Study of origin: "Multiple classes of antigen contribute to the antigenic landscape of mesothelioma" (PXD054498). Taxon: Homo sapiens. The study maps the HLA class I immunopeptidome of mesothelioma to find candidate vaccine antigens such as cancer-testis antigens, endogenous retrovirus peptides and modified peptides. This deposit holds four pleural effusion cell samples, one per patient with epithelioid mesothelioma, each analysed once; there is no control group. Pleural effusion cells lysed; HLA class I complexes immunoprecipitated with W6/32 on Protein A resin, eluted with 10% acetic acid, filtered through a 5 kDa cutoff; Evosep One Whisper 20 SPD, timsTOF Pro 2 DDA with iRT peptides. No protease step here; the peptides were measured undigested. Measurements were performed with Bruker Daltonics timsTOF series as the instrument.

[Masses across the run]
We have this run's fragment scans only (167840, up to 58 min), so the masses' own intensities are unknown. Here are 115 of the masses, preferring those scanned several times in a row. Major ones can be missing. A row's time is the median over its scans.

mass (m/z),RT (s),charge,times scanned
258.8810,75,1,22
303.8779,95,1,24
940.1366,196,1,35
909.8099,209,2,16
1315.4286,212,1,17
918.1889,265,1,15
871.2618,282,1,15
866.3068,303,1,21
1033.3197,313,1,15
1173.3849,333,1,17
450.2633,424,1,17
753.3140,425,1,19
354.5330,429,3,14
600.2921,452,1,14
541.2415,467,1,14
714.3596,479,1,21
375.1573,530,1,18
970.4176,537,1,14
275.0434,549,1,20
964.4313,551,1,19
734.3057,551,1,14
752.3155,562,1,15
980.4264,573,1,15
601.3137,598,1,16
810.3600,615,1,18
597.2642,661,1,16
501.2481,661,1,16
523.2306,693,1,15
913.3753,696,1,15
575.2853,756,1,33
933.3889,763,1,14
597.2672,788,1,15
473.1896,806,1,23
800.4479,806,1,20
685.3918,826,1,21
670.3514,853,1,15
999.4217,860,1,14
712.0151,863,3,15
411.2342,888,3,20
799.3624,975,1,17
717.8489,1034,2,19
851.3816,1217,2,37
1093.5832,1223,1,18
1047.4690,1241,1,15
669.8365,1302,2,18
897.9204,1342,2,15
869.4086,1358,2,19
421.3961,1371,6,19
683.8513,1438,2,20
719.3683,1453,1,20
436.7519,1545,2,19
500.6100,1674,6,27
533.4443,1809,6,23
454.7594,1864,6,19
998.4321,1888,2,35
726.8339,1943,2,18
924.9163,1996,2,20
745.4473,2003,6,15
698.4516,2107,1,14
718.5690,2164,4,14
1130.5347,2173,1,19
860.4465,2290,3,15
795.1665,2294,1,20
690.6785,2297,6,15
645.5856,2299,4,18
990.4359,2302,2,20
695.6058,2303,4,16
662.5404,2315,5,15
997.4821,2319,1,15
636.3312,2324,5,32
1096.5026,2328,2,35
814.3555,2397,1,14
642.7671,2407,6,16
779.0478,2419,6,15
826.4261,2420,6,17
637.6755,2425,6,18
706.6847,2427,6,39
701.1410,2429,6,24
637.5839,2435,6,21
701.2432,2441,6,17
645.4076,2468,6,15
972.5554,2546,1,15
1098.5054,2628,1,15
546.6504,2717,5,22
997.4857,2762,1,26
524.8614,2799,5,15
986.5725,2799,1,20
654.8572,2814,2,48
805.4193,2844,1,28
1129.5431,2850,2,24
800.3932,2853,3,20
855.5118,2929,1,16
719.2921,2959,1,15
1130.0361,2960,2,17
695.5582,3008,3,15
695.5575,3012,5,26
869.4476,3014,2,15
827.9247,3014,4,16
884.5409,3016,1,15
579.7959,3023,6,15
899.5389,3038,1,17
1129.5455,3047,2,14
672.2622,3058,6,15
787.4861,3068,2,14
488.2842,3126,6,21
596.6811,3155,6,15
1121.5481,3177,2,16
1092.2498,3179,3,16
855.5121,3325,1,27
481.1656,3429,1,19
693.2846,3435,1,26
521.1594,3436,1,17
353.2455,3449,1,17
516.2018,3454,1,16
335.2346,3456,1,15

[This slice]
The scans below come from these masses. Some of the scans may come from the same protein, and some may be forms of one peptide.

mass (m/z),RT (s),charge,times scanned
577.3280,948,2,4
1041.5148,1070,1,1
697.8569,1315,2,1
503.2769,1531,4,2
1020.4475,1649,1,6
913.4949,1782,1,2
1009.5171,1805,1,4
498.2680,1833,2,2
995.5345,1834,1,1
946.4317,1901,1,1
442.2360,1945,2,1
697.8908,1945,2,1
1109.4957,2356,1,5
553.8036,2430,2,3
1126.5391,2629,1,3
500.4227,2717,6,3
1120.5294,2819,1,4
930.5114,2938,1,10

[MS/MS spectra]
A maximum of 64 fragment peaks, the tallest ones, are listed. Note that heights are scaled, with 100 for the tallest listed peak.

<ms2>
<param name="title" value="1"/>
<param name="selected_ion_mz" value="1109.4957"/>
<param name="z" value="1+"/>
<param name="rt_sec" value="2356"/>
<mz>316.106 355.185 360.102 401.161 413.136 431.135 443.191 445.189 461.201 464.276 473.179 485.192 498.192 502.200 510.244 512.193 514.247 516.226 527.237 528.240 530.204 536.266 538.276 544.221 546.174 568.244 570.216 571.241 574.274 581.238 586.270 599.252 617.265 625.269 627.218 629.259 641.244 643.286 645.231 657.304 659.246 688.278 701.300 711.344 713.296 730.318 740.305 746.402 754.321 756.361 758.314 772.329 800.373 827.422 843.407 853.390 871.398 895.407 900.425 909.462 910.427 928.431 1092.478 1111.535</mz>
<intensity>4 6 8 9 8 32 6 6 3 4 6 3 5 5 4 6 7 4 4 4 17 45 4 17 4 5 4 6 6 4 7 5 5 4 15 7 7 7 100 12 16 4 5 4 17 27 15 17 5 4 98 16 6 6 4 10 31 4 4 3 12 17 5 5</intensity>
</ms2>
Labelled peaks: y8 895.407, b4 401.161, b5 +E 530.204, b6 +D 645.231, b7 +I 758.314, b8 +L 871.398, b5-H2O 512.193, b6-H2O 627.218, b7-H2O 740.305, b8-H2O 853.390, a7 730.318, a8 843.407, parent-NH3 1092.478, int. ADE 316.106, int. DED 360.102, int. ADED 431.135, int. DEDI 473.179
Peptide call: DVADEDILGY
Probability correct: 99%
From: Protein phosphatase 1 regulatory subunit 12A (PPP1R12A, O14974)
Likely interfering peptide: EAYPLPGVTY (1+), giving b4 461.201, y5 536.266, b5 574.274, y7 746.402, b8 827.422, y8 909.462

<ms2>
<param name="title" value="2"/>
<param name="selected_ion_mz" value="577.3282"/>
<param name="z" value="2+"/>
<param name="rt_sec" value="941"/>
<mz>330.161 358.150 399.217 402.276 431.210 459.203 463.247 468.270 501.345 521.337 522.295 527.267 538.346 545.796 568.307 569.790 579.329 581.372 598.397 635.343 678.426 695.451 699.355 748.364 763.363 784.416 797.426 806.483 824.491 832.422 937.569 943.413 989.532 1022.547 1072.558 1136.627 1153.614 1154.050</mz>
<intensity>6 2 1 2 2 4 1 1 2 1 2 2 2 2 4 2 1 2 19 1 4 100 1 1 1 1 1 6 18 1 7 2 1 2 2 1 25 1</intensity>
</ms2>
Labelled peaks: y3 +VKR 402.276, y4 +V 501.345, y5 +P 598.397, y6 +P 695.451, y7 +E 824.491, y8 +L 937.569, b3 +TDL 330.161, b4 +E 459.203, y5-NH3 581.372, y6-NH3 678.426, y7-H2O 806.483, a4 431.210, int. PPVVK 521.337
Peptide call: TDLEPPVVKR
Probability correct: 99%
From: Protein phosphatase 1 regulatory subunit 12A (PPP1R12A, O14974)

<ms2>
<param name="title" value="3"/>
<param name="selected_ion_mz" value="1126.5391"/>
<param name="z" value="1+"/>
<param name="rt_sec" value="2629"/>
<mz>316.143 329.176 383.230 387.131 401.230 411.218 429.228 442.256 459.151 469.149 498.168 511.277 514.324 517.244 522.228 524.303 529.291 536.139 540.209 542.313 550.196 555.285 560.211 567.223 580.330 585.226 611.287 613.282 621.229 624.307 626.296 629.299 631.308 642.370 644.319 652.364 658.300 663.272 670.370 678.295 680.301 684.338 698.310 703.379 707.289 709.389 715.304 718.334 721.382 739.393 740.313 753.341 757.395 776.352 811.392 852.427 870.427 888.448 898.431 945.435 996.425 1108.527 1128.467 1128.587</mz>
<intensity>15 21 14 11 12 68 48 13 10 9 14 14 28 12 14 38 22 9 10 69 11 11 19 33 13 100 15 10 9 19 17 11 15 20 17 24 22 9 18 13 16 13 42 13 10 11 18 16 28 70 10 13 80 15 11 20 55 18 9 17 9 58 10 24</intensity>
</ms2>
Labelled peaks: y5 585.226, y6 +I 698.310, y7 +I 811.392, y8 +S 898.431, b3 +EVS 316.143, b4 +I 429.228, b5 +I 542.313, b6 +Q 670.370, b7 +S 757.395, b8 +M 888.448, y5-H2O 567.223, y6-H2O 680.301, b5-H2O 524.303, b6-H2O 652.364, b7-H2O 739.393, b8-H2O 870.427, a4 401.230, a5 514.324, a6 642.370, parent-H2O 1108.527, int. IQS 329.176, int. SIIQ 442.256
Peptide call: EVSIIQSMGY
Probability correct: 99%
From: Breast cancer type 1 susceptibility protein (BRCA1, P38398)

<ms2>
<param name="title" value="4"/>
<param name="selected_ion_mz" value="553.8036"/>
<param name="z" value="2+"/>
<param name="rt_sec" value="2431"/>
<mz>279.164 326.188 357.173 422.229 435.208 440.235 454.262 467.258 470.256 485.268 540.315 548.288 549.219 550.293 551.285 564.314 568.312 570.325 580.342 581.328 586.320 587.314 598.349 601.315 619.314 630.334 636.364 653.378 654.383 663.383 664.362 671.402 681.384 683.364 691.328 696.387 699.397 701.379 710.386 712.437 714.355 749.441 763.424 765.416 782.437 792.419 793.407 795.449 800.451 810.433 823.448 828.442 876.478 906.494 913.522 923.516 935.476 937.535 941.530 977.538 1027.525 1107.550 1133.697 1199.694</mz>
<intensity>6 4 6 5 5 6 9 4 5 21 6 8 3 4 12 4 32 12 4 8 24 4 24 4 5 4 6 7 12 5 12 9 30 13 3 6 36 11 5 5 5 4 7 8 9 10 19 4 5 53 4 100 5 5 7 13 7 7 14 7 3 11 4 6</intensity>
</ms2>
Labelled peaks: y2 +IF 279.164, y6 763.424, y7 +I 876.478, y8 +T 977.538, b5 586.320, b6 +L 699.397, b7 +E 828.442, b8 +I 941.530, b4-H2O 454.262, b5-H2O 568.312, b6-H2O 681.384, b7-H2O 810.433, b8-H2O 923.516, a6 671.402, a7 800.451, a8 913.522, int. NLE 357.173, int. NLEI 470.256, int. KNLE 485.268, b5 iso1 587.314
Peptide call: ETIKNLEIF
Probability correct: 99%
From: Ubiquitin carboxyl-terminal hydrolase 9Y (USP9Y, O00507)

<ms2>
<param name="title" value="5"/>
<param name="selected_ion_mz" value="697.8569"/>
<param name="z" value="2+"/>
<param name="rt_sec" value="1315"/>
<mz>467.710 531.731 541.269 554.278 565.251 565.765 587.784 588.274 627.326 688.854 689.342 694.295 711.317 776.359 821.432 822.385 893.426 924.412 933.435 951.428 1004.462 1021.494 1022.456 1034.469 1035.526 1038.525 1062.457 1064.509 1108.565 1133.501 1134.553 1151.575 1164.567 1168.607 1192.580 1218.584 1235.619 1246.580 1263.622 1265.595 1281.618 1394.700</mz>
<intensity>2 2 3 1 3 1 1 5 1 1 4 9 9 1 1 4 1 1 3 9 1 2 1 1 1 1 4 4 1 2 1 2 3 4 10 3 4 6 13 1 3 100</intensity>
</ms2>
Labelled peaks: y9²⁺ 554.278, b4 565.251, b5 +E 694.295, b6 +K 822.385, b7 +E 951.428, b8 +L 1064.509, b9 +Q 1192.580, b10 +A 1263.622, b7-H2O 933.435, b7-NH3²⁺ 467.710, b9-H2O²⁺ 587.784, b9-NH3²⁺ 588.274, b10-NH3 1246.580, a9 1164.567, a10 1235.619, parent-H2O²⁺ 688.854, parent-NH3²⁺ 689.342, parent 1394.700
Peptide call: MRYNEKELQAL
Probability correct: 99%
From: Pleckstrin homology domain-containing family J member 1 (PLEKHJ1, Q9NW61)

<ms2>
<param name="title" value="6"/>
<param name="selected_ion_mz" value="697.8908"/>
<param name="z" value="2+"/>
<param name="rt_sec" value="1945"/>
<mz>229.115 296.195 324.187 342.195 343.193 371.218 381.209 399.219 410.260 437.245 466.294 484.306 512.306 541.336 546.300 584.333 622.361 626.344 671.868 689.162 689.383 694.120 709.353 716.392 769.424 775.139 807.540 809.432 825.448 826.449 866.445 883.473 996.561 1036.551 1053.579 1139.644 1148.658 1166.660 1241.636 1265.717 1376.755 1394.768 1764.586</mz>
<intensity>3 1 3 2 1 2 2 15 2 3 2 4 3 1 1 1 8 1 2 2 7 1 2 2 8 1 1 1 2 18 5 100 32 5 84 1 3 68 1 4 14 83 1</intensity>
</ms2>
Labelled peaks: y3 +VYR 437.245, y5 +GK 622.361, y6 +F 769.424, y7 +G 826.449, y8 +G 883.473, y9 +I 996.561, y10 +G 1053.579, y11 +I 1166.660, y12 +V 1265.717, b2 +EV 229.115, b3 +I 342.195, b4 +G 399.219, b5 +I 512.306, b7 +GG 626.344, y7-NH3 809.432, y8-NH3 866.445, y10-NH3 1036.551, b3-H2O 324.187, b4-H2O 381.209, a5 484.306, parent-NH3²⁺ 689.383, parent 1394.768
Peptide call: EVIGIGGFGKVYR
Probability correct: 99%
From: Mitogen-activated protein kinase kinase kinase 11 (MAP3K11, Q16584)

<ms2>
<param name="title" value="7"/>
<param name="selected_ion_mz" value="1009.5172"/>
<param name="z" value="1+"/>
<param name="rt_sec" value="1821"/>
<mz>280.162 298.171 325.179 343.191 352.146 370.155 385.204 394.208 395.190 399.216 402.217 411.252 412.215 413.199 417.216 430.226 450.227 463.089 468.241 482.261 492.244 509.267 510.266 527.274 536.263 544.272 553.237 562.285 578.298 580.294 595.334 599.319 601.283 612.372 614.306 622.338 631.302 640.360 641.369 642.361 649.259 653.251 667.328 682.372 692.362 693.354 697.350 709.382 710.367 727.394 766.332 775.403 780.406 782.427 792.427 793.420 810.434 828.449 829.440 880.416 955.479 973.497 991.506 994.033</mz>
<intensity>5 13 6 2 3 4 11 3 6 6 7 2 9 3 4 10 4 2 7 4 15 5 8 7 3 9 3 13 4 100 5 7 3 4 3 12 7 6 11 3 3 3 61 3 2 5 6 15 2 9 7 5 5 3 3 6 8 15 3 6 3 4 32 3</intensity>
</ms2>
Labelled peaks: y3 +STY 370.155, y5 +PL 580.294, y6 +S 667.328, y7 +I 780.406, b3 +QTI 343.191, b4 +S 430.226, b5 +P 527.274, b6 +L 640.360, b7 +S 727.394, b8 +T 828.449, y3-H2O 352.146, y5-H2O 562.285, b4-H2O 412.215, b4-NH3 413.199, b5-H2O 509.267, b5-NH3 510.266, b6-H2O 622.338, b7-H2O 709.382, b7-NH3 710.367, b8-H2O 810.434, a6 612.372, parent-H2O 991.506, int. ISP-H2O 280.162, int. ISP 298.171, int. SPLS 385.204, int. TISP 399.216, int. ISPL 411.252, b8 iso1 829.440
Peptide call: QTISPLSTY
Probability correct: 99%
From: Zinc finger protein 148 (ZNF148, Q9UQR1)

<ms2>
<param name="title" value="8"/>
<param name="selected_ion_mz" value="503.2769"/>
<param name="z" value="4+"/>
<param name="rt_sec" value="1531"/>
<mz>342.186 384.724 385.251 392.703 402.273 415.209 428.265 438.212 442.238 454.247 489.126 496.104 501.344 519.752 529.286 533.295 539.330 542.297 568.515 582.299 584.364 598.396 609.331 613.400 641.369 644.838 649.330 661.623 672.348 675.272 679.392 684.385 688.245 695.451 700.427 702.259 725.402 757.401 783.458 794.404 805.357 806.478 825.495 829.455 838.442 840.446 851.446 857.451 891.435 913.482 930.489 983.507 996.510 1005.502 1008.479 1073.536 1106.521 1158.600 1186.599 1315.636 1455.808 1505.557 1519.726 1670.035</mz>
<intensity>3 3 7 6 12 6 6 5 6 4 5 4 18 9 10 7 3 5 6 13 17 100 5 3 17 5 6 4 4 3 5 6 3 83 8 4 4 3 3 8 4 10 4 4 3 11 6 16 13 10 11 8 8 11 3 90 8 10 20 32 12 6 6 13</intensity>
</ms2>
Compared with scan 2, this peptide measures about 856.44 Da heavier. The peaks in common include scan 2's y3, y4, y5 and y6. Moved by the same mass: scan 2's b3 to 1186.599 (b10 here), b4 to 1315.636 (b11 here).
Labelled peaks: y3 +VKR 402.273, y4 +V 501.344, y5 +P 598.396, y6 +P 695.451, b4 584.364, b5 +G 641.369, b7 +SE 857.451, b9 +TD 1073.536, b10 +L 1186.599, b11 +E 1315.636, y3-NH3 385.251, y7-H2O 806.478, b3-NH3 454.247, b7-NH3 840.446, b11-H2O²⁺ 649.330, a7 829.455, a10 1158.600
Peptide call: KRWIGSETDLEPPVVKR
Probability correct: 99%
From: Protein phosphatase 1 regulatory subunit 12A (PPP1R12A, O14974)

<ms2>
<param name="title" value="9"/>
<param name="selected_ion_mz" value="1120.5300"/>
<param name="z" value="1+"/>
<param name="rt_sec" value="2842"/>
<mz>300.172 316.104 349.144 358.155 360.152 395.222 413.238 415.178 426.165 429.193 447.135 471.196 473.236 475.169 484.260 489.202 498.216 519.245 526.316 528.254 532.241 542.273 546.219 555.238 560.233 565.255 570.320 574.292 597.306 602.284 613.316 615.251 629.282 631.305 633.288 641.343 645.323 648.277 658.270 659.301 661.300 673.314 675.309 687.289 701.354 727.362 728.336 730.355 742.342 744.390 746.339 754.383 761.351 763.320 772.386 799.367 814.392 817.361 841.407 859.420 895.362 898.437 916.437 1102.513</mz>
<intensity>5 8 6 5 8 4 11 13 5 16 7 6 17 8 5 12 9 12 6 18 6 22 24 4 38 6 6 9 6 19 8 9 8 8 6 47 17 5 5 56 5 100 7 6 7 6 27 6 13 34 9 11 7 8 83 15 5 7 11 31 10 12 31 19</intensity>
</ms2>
Labelled peaks: y3 +SGW 349.144, y5 +AV 519.245, y6 +E 648.277, y7 +D 763.320, b4 473.236, b5 +E 602.284, b6 +A 673.314, b7 +V 772.386, b8 +S 859.420, b9 +G 916.437, b7-H2O 754.383, b8-H2O 841.407, b9-H2O 898.437, a5 574.292, a6 645.323, a7 744.390, parent-H2O 1102.513, int. LMD 360.152, int. DEAV 415.178, int. LMDE 489.202
Peptide call: ILMDEAVSGW
Probability correct: 99%
From: Ubiquitin carboxyl-terminal hydrolase 9Y (USP9Y, O00507)

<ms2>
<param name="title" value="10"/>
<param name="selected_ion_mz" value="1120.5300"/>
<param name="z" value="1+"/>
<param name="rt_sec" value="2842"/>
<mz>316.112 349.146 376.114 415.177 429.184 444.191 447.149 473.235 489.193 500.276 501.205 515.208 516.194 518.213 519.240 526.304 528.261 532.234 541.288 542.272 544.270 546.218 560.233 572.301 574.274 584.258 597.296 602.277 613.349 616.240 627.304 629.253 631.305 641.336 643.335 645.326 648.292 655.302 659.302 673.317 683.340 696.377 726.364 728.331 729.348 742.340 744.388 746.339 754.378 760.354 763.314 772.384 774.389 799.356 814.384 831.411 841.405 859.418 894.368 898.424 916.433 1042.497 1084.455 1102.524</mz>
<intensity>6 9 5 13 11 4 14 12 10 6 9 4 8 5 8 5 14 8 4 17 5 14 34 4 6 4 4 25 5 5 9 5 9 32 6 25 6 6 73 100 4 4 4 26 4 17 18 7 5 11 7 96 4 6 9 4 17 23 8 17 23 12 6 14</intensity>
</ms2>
The same precursor as scan 9 and at about the same time. Shared peaks include that scan's b6, b7, b8, b9, y3, y5, y6 and y7.
Labelled peaks: y3 +SGW 349.146, y5 +AV 519.240, y6 +E 648.292, y7 +D 763.314, y8 +M 894.368, b4 473.235, b5 +E 602.277, b6 +A 673.317, b7 +V 772.384, b8 +S 859.418, b9 +G 916.433, b5-H2O 584.258, b6-H2O 655.302, b7-H2O 754.378, b8-H2O 841.405, b9-H2O 898.424, a6 645.326, a7 744.388, a8 831.411, parent-H2O 1102.524, int. DEA 316.112, int. MDE 376.114, int. DEAV 415.177, int. MDEA 447.149, int. LMDE 489.193
Peptide call: ILMDEAVSGW
Probability correct: 99%
From: Ubiquitin carboxyl-terminal hydrolase 9Y (USP9Y, O00507)

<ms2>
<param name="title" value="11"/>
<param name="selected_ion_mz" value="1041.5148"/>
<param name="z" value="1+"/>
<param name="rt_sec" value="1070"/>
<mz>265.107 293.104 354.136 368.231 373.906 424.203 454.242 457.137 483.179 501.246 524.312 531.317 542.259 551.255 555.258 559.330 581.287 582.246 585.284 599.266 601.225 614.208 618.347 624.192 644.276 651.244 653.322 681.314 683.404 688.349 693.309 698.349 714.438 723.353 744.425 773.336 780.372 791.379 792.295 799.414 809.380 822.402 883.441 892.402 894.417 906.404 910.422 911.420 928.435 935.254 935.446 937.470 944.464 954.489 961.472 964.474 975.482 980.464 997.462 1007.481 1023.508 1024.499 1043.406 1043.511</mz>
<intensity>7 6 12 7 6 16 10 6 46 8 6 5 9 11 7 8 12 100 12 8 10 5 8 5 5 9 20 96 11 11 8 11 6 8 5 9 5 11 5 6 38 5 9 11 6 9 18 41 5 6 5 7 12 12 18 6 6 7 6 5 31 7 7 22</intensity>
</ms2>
Labelled peaks: y5 559.330, y8 +HEE 954.489, b3 +SHE 354.136, b4 +E 483.179, b5 +V 582.246, b6 +V 681.314, b7 +Q 809.380, b8 +T 910.422, y7-H2O 799.414, y8-NH3 937.470, b7-H2O 791.379, b8-H2O 892.402, a6 653.322, parent-H2O 1023.508, parent-NH3 1024.499
Peptide call: SHEEVVQTL
Probability correct: 99%
From: Transcriptional regulator QRICH1 (QRICH1, Q2TAL8)

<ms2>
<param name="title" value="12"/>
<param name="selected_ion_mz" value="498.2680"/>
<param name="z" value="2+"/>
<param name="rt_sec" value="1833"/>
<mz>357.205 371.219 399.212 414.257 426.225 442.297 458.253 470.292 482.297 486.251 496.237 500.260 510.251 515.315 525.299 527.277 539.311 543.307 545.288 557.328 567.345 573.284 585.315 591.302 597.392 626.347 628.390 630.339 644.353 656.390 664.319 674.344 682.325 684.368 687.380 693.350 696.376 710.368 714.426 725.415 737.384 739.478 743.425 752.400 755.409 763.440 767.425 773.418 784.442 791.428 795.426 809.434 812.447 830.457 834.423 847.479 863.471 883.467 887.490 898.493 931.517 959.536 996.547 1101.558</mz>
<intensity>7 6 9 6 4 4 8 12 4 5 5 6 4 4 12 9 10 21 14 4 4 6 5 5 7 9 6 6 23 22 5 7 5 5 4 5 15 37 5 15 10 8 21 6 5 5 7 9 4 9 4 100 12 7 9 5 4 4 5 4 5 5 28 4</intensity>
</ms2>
Labelled peaks: y6 710.368, y7 +V 809.434, b5 543.307, b6 +L 656.390, b7 +S 743.425, b8 +S 830.457, y6-NH3 693.350, y7-H2O 791.428, b5-H2O 525.299, b7-H2O 725.415, b8-H2O 812.447, a5 515.315, a6 628.390, int. VKE 357.205, int. KELS 458.253, int. VKEL 470.292
Peptide call: SVVKELSSF
Probability correct: 99%
From: Breast cancer type 1 susceptibility protein (BRCA1, P38398)

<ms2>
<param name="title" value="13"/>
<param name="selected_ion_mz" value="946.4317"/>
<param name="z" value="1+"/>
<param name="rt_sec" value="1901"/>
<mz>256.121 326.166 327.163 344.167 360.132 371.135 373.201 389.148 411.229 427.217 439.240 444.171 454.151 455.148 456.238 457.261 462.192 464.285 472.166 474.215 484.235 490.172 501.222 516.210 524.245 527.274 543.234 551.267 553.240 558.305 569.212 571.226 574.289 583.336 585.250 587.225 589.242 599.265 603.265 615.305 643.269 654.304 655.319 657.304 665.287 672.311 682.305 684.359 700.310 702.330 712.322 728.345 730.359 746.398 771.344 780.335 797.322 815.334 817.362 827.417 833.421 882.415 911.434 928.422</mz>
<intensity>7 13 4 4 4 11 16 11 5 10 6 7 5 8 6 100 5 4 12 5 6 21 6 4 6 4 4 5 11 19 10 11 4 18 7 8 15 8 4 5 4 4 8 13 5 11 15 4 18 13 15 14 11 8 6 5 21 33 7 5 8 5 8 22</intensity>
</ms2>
Labelled peaks: y4 457.261, y5 +T 558.305, y7 +GD 730.359, b5 490.172, b6 +P 587.225, b7 +L 700.310, b8 +D 815.334, y6-H2O 655.319, b5-H2O 472.166, b6-H2O 569.212, b7-H2O 682.305, b8-H2O 797.322, a7 672.311, parent-H2O 928.422, int. PLD 326.166, int. DTPL 427.217
Peptide call: SEGDTPLDI
Probability correct: 99%
From: Protein phosphatase 1 regulatory subunit 12A (PPP1R12A, O14974)

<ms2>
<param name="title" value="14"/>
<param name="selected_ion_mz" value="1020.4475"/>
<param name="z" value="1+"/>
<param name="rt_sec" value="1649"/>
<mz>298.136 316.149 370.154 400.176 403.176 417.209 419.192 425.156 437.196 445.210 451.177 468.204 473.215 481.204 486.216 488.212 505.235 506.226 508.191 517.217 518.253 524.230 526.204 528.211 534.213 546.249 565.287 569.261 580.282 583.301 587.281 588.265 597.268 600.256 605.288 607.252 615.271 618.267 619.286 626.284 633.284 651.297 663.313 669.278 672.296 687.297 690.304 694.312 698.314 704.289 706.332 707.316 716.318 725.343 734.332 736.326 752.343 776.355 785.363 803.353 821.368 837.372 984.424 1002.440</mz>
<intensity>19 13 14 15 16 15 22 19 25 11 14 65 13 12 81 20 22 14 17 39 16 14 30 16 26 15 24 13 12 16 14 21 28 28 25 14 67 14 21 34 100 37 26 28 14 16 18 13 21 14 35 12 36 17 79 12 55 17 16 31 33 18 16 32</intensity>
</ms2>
Labelled peaks: y3 +TSY 370.154, y4 +F 517.217, y5 +T 618.267, b3 +DTV 316.149, b4 +S 403.176, b6 +TF 651.297, b7 +T 752.343, y5-H2O 600.256, y6-H2O 687.297, b5-H2O 486.216, b6-H2O 633.284, b7-H2O 734.332, b8-H2O 821.368, parent-H2O 1002.440, int. STFT 437.196
Peptide call: DTVSTFTSY
Probability correct: 99%
From: 26S proteasome non-ATPase regulatory subunit 6 (PSMD6, Q15008)

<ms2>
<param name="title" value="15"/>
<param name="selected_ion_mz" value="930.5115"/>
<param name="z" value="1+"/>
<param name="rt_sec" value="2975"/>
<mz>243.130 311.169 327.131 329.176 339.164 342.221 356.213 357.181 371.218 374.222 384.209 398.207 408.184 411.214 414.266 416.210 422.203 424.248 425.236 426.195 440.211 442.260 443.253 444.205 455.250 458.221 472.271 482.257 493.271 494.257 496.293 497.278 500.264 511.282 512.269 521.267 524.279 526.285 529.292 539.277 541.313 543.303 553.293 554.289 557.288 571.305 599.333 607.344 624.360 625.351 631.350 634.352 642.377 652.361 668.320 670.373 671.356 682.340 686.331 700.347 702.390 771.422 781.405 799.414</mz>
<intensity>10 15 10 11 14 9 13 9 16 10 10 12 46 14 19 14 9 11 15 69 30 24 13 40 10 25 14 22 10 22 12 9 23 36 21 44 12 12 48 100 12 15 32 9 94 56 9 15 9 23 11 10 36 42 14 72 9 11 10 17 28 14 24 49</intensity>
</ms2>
Labelled peaks: y3 +LEL 374.222, y6 +GSL 631.350, y7 +A 702.390, b4 357.181, b5 +S 444.205, b6 +L 557.288, b7 +L 670.373, b8 +E 799.414, y2-H2O 243.130, y3-H2O 356.213, b4-H2O 339.164, b5-H2O 426.195, b6-H2O 539.277, b7-H2O 652.361, b8-H2O 781.405, a4 329.176, a5 416.210, a6 529.292, a7 642.377, a8 771.422, int. SLLE 443.253
Peptide call: EVAGSLLEL
Probability correct: 99%
From: Transcriptional regulator QRICH1 (QRICH1, Q2TAL8)

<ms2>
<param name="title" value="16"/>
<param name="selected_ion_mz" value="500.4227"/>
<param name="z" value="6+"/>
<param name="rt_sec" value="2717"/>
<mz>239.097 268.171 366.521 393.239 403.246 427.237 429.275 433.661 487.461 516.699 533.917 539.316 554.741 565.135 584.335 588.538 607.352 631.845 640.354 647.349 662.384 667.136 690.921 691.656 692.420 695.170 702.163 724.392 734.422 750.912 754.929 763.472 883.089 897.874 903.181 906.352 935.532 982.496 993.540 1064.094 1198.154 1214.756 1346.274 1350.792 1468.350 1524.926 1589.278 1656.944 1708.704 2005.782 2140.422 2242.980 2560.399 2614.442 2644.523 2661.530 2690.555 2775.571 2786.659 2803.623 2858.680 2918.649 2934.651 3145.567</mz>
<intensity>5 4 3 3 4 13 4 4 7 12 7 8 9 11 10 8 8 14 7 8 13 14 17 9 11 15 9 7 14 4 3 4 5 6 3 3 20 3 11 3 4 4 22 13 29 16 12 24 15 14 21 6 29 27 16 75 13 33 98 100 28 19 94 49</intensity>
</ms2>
Labelled peaks: -
Peptide call: no peptide assigned

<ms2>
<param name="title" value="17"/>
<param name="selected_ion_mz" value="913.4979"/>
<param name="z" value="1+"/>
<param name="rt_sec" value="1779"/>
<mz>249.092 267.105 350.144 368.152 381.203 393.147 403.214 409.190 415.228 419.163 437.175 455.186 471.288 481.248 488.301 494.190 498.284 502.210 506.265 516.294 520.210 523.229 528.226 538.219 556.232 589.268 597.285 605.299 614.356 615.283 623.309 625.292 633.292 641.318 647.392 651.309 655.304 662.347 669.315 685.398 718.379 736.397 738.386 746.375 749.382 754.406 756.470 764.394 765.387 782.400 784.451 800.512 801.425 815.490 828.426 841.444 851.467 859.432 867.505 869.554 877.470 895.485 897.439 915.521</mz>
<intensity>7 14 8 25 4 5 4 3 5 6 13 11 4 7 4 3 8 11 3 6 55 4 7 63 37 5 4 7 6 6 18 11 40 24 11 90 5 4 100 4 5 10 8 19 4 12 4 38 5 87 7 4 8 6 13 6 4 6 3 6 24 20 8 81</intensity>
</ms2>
Labelled peaks: y6 647.392, y7 +H 784.451, b2 +EH 267.105, b3 +T 368.152, b4 +S 455.186, b5 +T 556.232, b6 +L 669.315, b7 +L 782.400, b4-H2O 437.175, b5-H2O 538.219, b6-H2O 651.309, b7-H2O 764.394, a6 641.318, a7 754.406, parent-H2O 895.485, int. TSTL 403.214, b7-H2O iso1 765.387
Peptide call: EHTSTLLL
Probability correct: 99%
From: SAM and SH3 domain-containing protein 3 (SASH3, O75995)

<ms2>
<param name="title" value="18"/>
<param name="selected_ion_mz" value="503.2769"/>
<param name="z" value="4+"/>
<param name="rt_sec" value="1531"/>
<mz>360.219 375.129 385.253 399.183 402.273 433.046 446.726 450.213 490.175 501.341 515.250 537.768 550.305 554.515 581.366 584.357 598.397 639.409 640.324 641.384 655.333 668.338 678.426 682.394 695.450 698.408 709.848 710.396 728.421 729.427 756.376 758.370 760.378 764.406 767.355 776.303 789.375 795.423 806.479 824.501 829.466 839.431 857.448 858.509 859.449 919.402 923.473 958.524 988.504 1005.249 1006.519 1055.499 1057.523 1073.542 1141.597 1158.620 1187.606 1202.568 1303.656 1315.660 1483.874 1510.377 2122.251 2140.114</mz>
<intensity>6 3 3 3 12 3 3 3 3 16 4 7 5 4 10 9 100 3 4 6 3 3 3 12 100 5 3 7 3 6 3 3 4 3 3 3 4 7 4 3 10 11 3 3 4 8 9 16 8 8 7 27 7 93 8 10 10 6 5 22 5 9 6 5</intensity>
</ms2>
The same precursor as scan 8 and at about the same time. The peaks in common include that scan's b5, b7, b9, b11, y3, y4, y5 and y6.
Labelled peaks: y3 +VKR 402.273, y4 +V 501.341, y5 +P 598.397, y6 +P 695.450, y7 +E 824.501, b4 584.357, b5 +G 641.384, b6 +S 728.421, b7 +E 857.448, b8 +T 958.524, b9 +D 1073.542, b11 +LE 1315.660, y3-NH3 385.253, y5-NH3 581.366, y6-NH3 678.426, y7-H2O 806.479, b6-H2O 710.396, b7-H2O 839.431, b9-H2O 1055.499, a7 829.466
Peptide call: KRWIGSETDLEPPVVKR
Probability correct: 99%
From: Protein phosphatase 1 regulatory subunit 12A (PPP1R12A, O14974)

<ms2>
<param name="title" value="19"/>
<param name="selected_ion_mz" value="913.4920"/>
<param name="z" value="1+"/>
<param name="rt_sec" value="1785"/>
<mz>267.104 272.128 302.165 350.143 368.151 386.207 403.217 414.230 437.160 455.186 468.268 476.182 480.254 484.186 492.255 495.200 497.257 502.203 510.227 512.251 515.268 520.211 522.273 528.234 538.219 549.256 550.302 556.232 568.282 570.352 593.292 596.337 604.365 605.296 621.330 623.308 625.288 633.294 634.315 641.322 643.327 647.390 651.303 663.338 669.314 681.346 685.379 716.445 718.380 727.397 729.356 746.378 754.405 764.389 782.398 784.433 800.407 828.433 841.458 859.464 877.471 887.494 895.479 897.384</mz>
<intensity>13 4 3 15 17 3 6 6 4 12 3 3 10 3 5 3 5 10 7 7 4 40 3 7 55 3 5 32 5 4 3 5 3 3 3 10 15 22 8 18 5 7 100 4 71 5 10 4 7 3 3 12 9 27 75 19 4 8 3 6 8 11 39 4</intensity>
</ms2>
Same precursor as scan 17 and at about the same time. The peaks in common include scan 17's b2, b3, b4, b5, b6, b7, y6 and y7.
Labelled peaks: y6 647.390, y7 +H 784.433, b2 +EH 267.104, b3 +T 368.151, b4 +S 455.186, b5 +T 556.232, b6 +L 669.314, b7 +L 782.398, b5-H2O 538.219, b6-H2O 651.303, b7-H2O 764.389, a5 528.234, a6 641.322, a7 754.405, parent-H2O 895.479, int. STL 302.165, int. TSTL 403.217
Peptide call: EHTSTLLL
Probability correct: 99%
From: SAM and SH3 domain-containing protein 3 (SASH3, O75995)

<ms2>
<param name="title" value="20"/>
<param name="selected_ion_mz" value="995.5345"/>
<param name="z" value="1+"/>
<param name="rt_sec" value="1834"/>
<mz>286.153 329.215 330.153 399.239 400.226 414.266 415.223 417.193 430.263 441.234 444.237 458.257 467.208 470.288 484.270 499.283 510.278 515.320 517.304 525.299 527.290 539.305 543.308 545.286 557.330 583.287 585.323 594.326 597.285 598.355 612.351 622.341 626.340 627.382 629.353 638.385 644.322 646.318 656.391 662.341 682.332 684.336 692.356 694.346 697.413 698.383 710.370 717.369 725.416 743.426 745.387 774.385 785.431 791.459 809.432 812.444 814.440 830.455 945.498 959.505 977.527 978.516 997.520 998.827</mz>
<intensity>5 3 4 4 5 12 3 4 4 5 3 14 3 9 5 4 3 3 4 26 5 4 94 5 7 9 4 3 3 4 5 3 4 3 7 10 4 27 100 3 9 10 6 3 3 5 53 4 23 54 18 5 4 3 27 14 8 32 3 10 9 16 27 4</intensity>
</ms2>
The same neutral mass as scan 12, in a different charge state and at about the same time. The peaks in common include that scan's b5, b6, b7, b8, y6 and y7.
Labelled peaks: y6 710.370, y7 +V 809.432, b4 414.266, b5 +E 543.308, b6 +L 656.391, b7 +S 743.426, b8 +S 830.455, y6-H2O 692.356, b5-H2O 525.299, b6-H2O 638.385, b7-H2O 725.416, b8-H2O 812.444, a5 515.320, parent-H2O 977.527, parent-NH3 978.516, int. ELSS 417.193, int. KELS 458.257, int. VKEL 470.288
Peptide call: SVVKELSSF
Probability correct: 99%
From: Breast cancer type 1 susceptibility protein (BRCA1, P38398)

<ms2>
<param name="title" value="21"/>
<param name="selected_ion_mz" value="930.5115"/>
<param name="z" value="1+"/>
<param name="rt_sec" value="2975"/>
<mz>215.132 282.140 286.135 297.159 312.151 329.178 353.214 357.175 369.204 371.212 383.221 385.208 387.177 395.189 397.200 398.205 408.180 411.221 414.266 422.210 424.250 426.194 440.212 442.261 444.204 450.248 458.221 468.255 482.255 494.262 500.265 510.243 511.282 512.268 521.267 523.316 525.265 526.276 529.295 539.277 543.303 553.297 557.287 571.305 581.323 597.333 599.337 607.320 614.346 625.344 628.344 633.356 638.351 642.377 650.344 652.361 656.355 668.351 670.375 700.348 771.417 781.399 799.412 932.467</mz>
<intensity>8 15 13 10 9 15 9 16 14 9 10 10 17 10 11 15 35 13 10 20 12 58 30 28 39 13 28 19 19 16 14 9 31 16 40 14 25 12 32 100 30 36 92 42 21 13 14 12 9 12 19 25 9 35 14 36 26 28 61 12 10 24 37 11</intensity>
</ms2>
Labelled peaks: b3 +EKA 329.178, b4 +D 444.204, b5 +L 557.287, b6 +L 670.375, b7 +E 799.412, b4-H2O 426.194, b5-H2O 539.277, b6-H2O 652.361, b7-H2O 781.399, a5 529.295, a6 642.377, a7 771.417
Peptide call: EKADLLEL
Probability correct: 85%

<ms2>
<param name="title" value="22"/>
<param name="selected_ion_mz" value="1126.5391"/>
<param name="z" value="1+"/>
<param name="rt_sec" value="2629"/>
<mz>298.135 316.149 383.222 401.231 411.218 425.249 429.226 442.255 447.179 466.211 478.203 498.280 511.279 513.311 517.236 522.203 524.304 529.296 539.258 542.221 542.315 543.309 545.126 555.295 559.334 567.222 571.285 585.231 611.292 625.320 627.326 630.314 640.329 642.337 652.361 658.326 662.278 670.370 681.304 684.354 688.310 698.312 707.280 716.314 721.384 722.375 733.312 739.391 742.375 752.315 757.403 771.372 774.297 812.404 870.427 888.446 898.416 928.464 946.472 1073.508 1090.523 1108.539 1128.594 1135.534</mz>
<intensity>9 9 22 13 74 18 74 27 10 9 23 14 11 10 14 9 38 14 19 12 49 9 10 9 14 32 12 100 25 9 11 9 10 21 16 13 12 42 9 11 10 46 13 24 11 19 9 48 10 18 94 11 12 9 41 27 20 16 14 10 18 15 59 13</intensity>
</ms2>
The same precursor as scan 3 and at about the same time. The peaks in common include scan 3's b4, b5, b6, b7, b8, y5, y6 and y8.
Labelled peaks: y5 585.231, y6 +I 698.312, y8 +SI 898.416, b3 +EVS 316.149, b4 +I 429.226, b5 +I 542.315, b6 +Q 670.370, b7 +S 757.403, b8 +M 888.446, y5-H2O 567.222, b5-H2O 524.304, b6-H2O 652.361, b7-H2O 739.391, b8-H2O 870.427, a4 401.231, parent-H2O 1108.539, b5 iso1 543.309
Peptide call: EVSIIQSMGY
Probability correct: 99%
From: Breast cancer type 1 susceptibility protein (BRCA1, P38398)

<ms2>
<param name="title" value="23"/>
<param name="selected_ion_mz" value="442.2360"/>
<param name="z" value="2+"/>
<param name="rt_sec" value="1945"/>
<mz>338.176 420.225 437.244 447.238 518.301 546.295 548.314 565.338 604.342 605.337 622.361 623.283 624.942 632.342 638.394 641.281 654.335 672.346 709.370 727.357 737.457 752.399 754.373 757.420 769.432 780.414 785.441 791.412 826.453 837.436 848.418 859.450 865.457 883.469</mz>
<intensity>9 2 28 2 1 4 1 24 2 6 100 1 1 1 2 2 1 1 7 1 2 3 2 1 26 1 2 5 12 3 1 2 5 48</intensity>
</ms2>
Compared with scan 6, the neutral mass is about 511.31 Da lighter. Shared peaks include that scan's y3, y5, y6 and y7.
Labelled peaks: y2 +YR 338.176, y3 +V 437.244, y4 +K 565.338, y5 +G 622.361, y6 +F 769.432, y7 +G 826.453, b5 447.238, b6 +V 546.295, b7 +Y 709.370, y3-NH3 420.225, y4-NH3 548.314, y5-NH3 605.337, y6-NH3 752.399, a6 518.301, parent 883.469
Peptide call: GGFGKVYR
Probability correct: 99%
From: Mitogen-activated protein kinase kinase kinase 11 (MAP3K11, Q16584) (or a close relative)

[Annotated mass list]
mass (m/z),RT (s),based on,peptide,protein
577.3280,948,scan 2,TDLEPPVVKR,PPP1R12A
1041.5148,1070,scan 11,SHEEVVQTL,QRICH1
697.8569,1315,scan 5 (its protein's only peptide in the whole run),MRYNEKELQAL,PLEKHJ1 (rests on one peptide)
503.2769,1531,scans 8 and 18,KRWIGSETDLEPPVVKR,PPP1R12A
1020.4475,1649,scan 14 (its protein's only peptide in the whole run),DTVSTFTSY,PSMD6 (rests on one peptide)
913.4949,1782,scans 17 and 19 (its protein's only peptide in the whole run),EHTSTLLL,SASH3 (rests on one peptide)
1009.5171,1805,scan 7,QTISPLSTY,ZNF148
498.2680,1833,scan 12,SVVKELSSF,BRCA1
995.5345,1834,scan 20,SVVKELSSF,BRCA1
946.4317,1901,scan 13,SEGDTPLDI,PPP1R12A
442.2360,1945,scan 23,GGFGKVYR,MAP3K11 (or a close relative)
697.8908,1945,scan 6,EVIGIGGFGKVYR,MAP3K11
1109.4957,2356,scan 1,DVADEDILGY,PPP1R12A
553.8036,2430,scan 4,ETIKNLEIF,USP9Y
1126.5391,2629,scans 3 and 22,EVSIIQSMGY,BRCA1
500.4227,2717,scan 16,unlabelled,-
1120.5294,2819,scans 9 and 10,ILMDEAVSGW,USP9Y
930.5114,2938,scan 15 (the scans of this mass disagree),EVAGSLLEL,QRICH1

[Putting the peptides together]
- Scans 1, 2, 8, 13 and 18: 4 peptides of Protein phosphatase 1 regulatory subunit 12A (PPP1R12A, O14974). These scans cover residues 15-31, 137-145 and 270-279 of its 1030 residues.
- Scans 3, 12, 20 and 22: 2 peptides of Breast cancer type 1 susceptibility protein (BRCA1, P38398). These scans cover residues 121-130 and 1790-1798 of its 1863 residues.
- Scans 4, 9 and 10: 2 peptides of Ubiquitin carboxyl-terminal hydrolase 9Y (USP9Y, O00507). These scans cover residues 132-141 and 327-335 of its 2555 residues.
- Scans 6 and 23: 2 peptides of Mitogen-activated protein kinase kinase kinase 11 (MAP3K11, Q16584). These scans cover residues 121-133 of its 847 residues. 1 of the peptides could also come from a close relative.
- Scans 11 and 15: 2 peptides of Transcriptional regulator QRICH1 (QRICH1, Q2TAL8). These scans cover residues 68-76 and 371-379 of its 776 residues.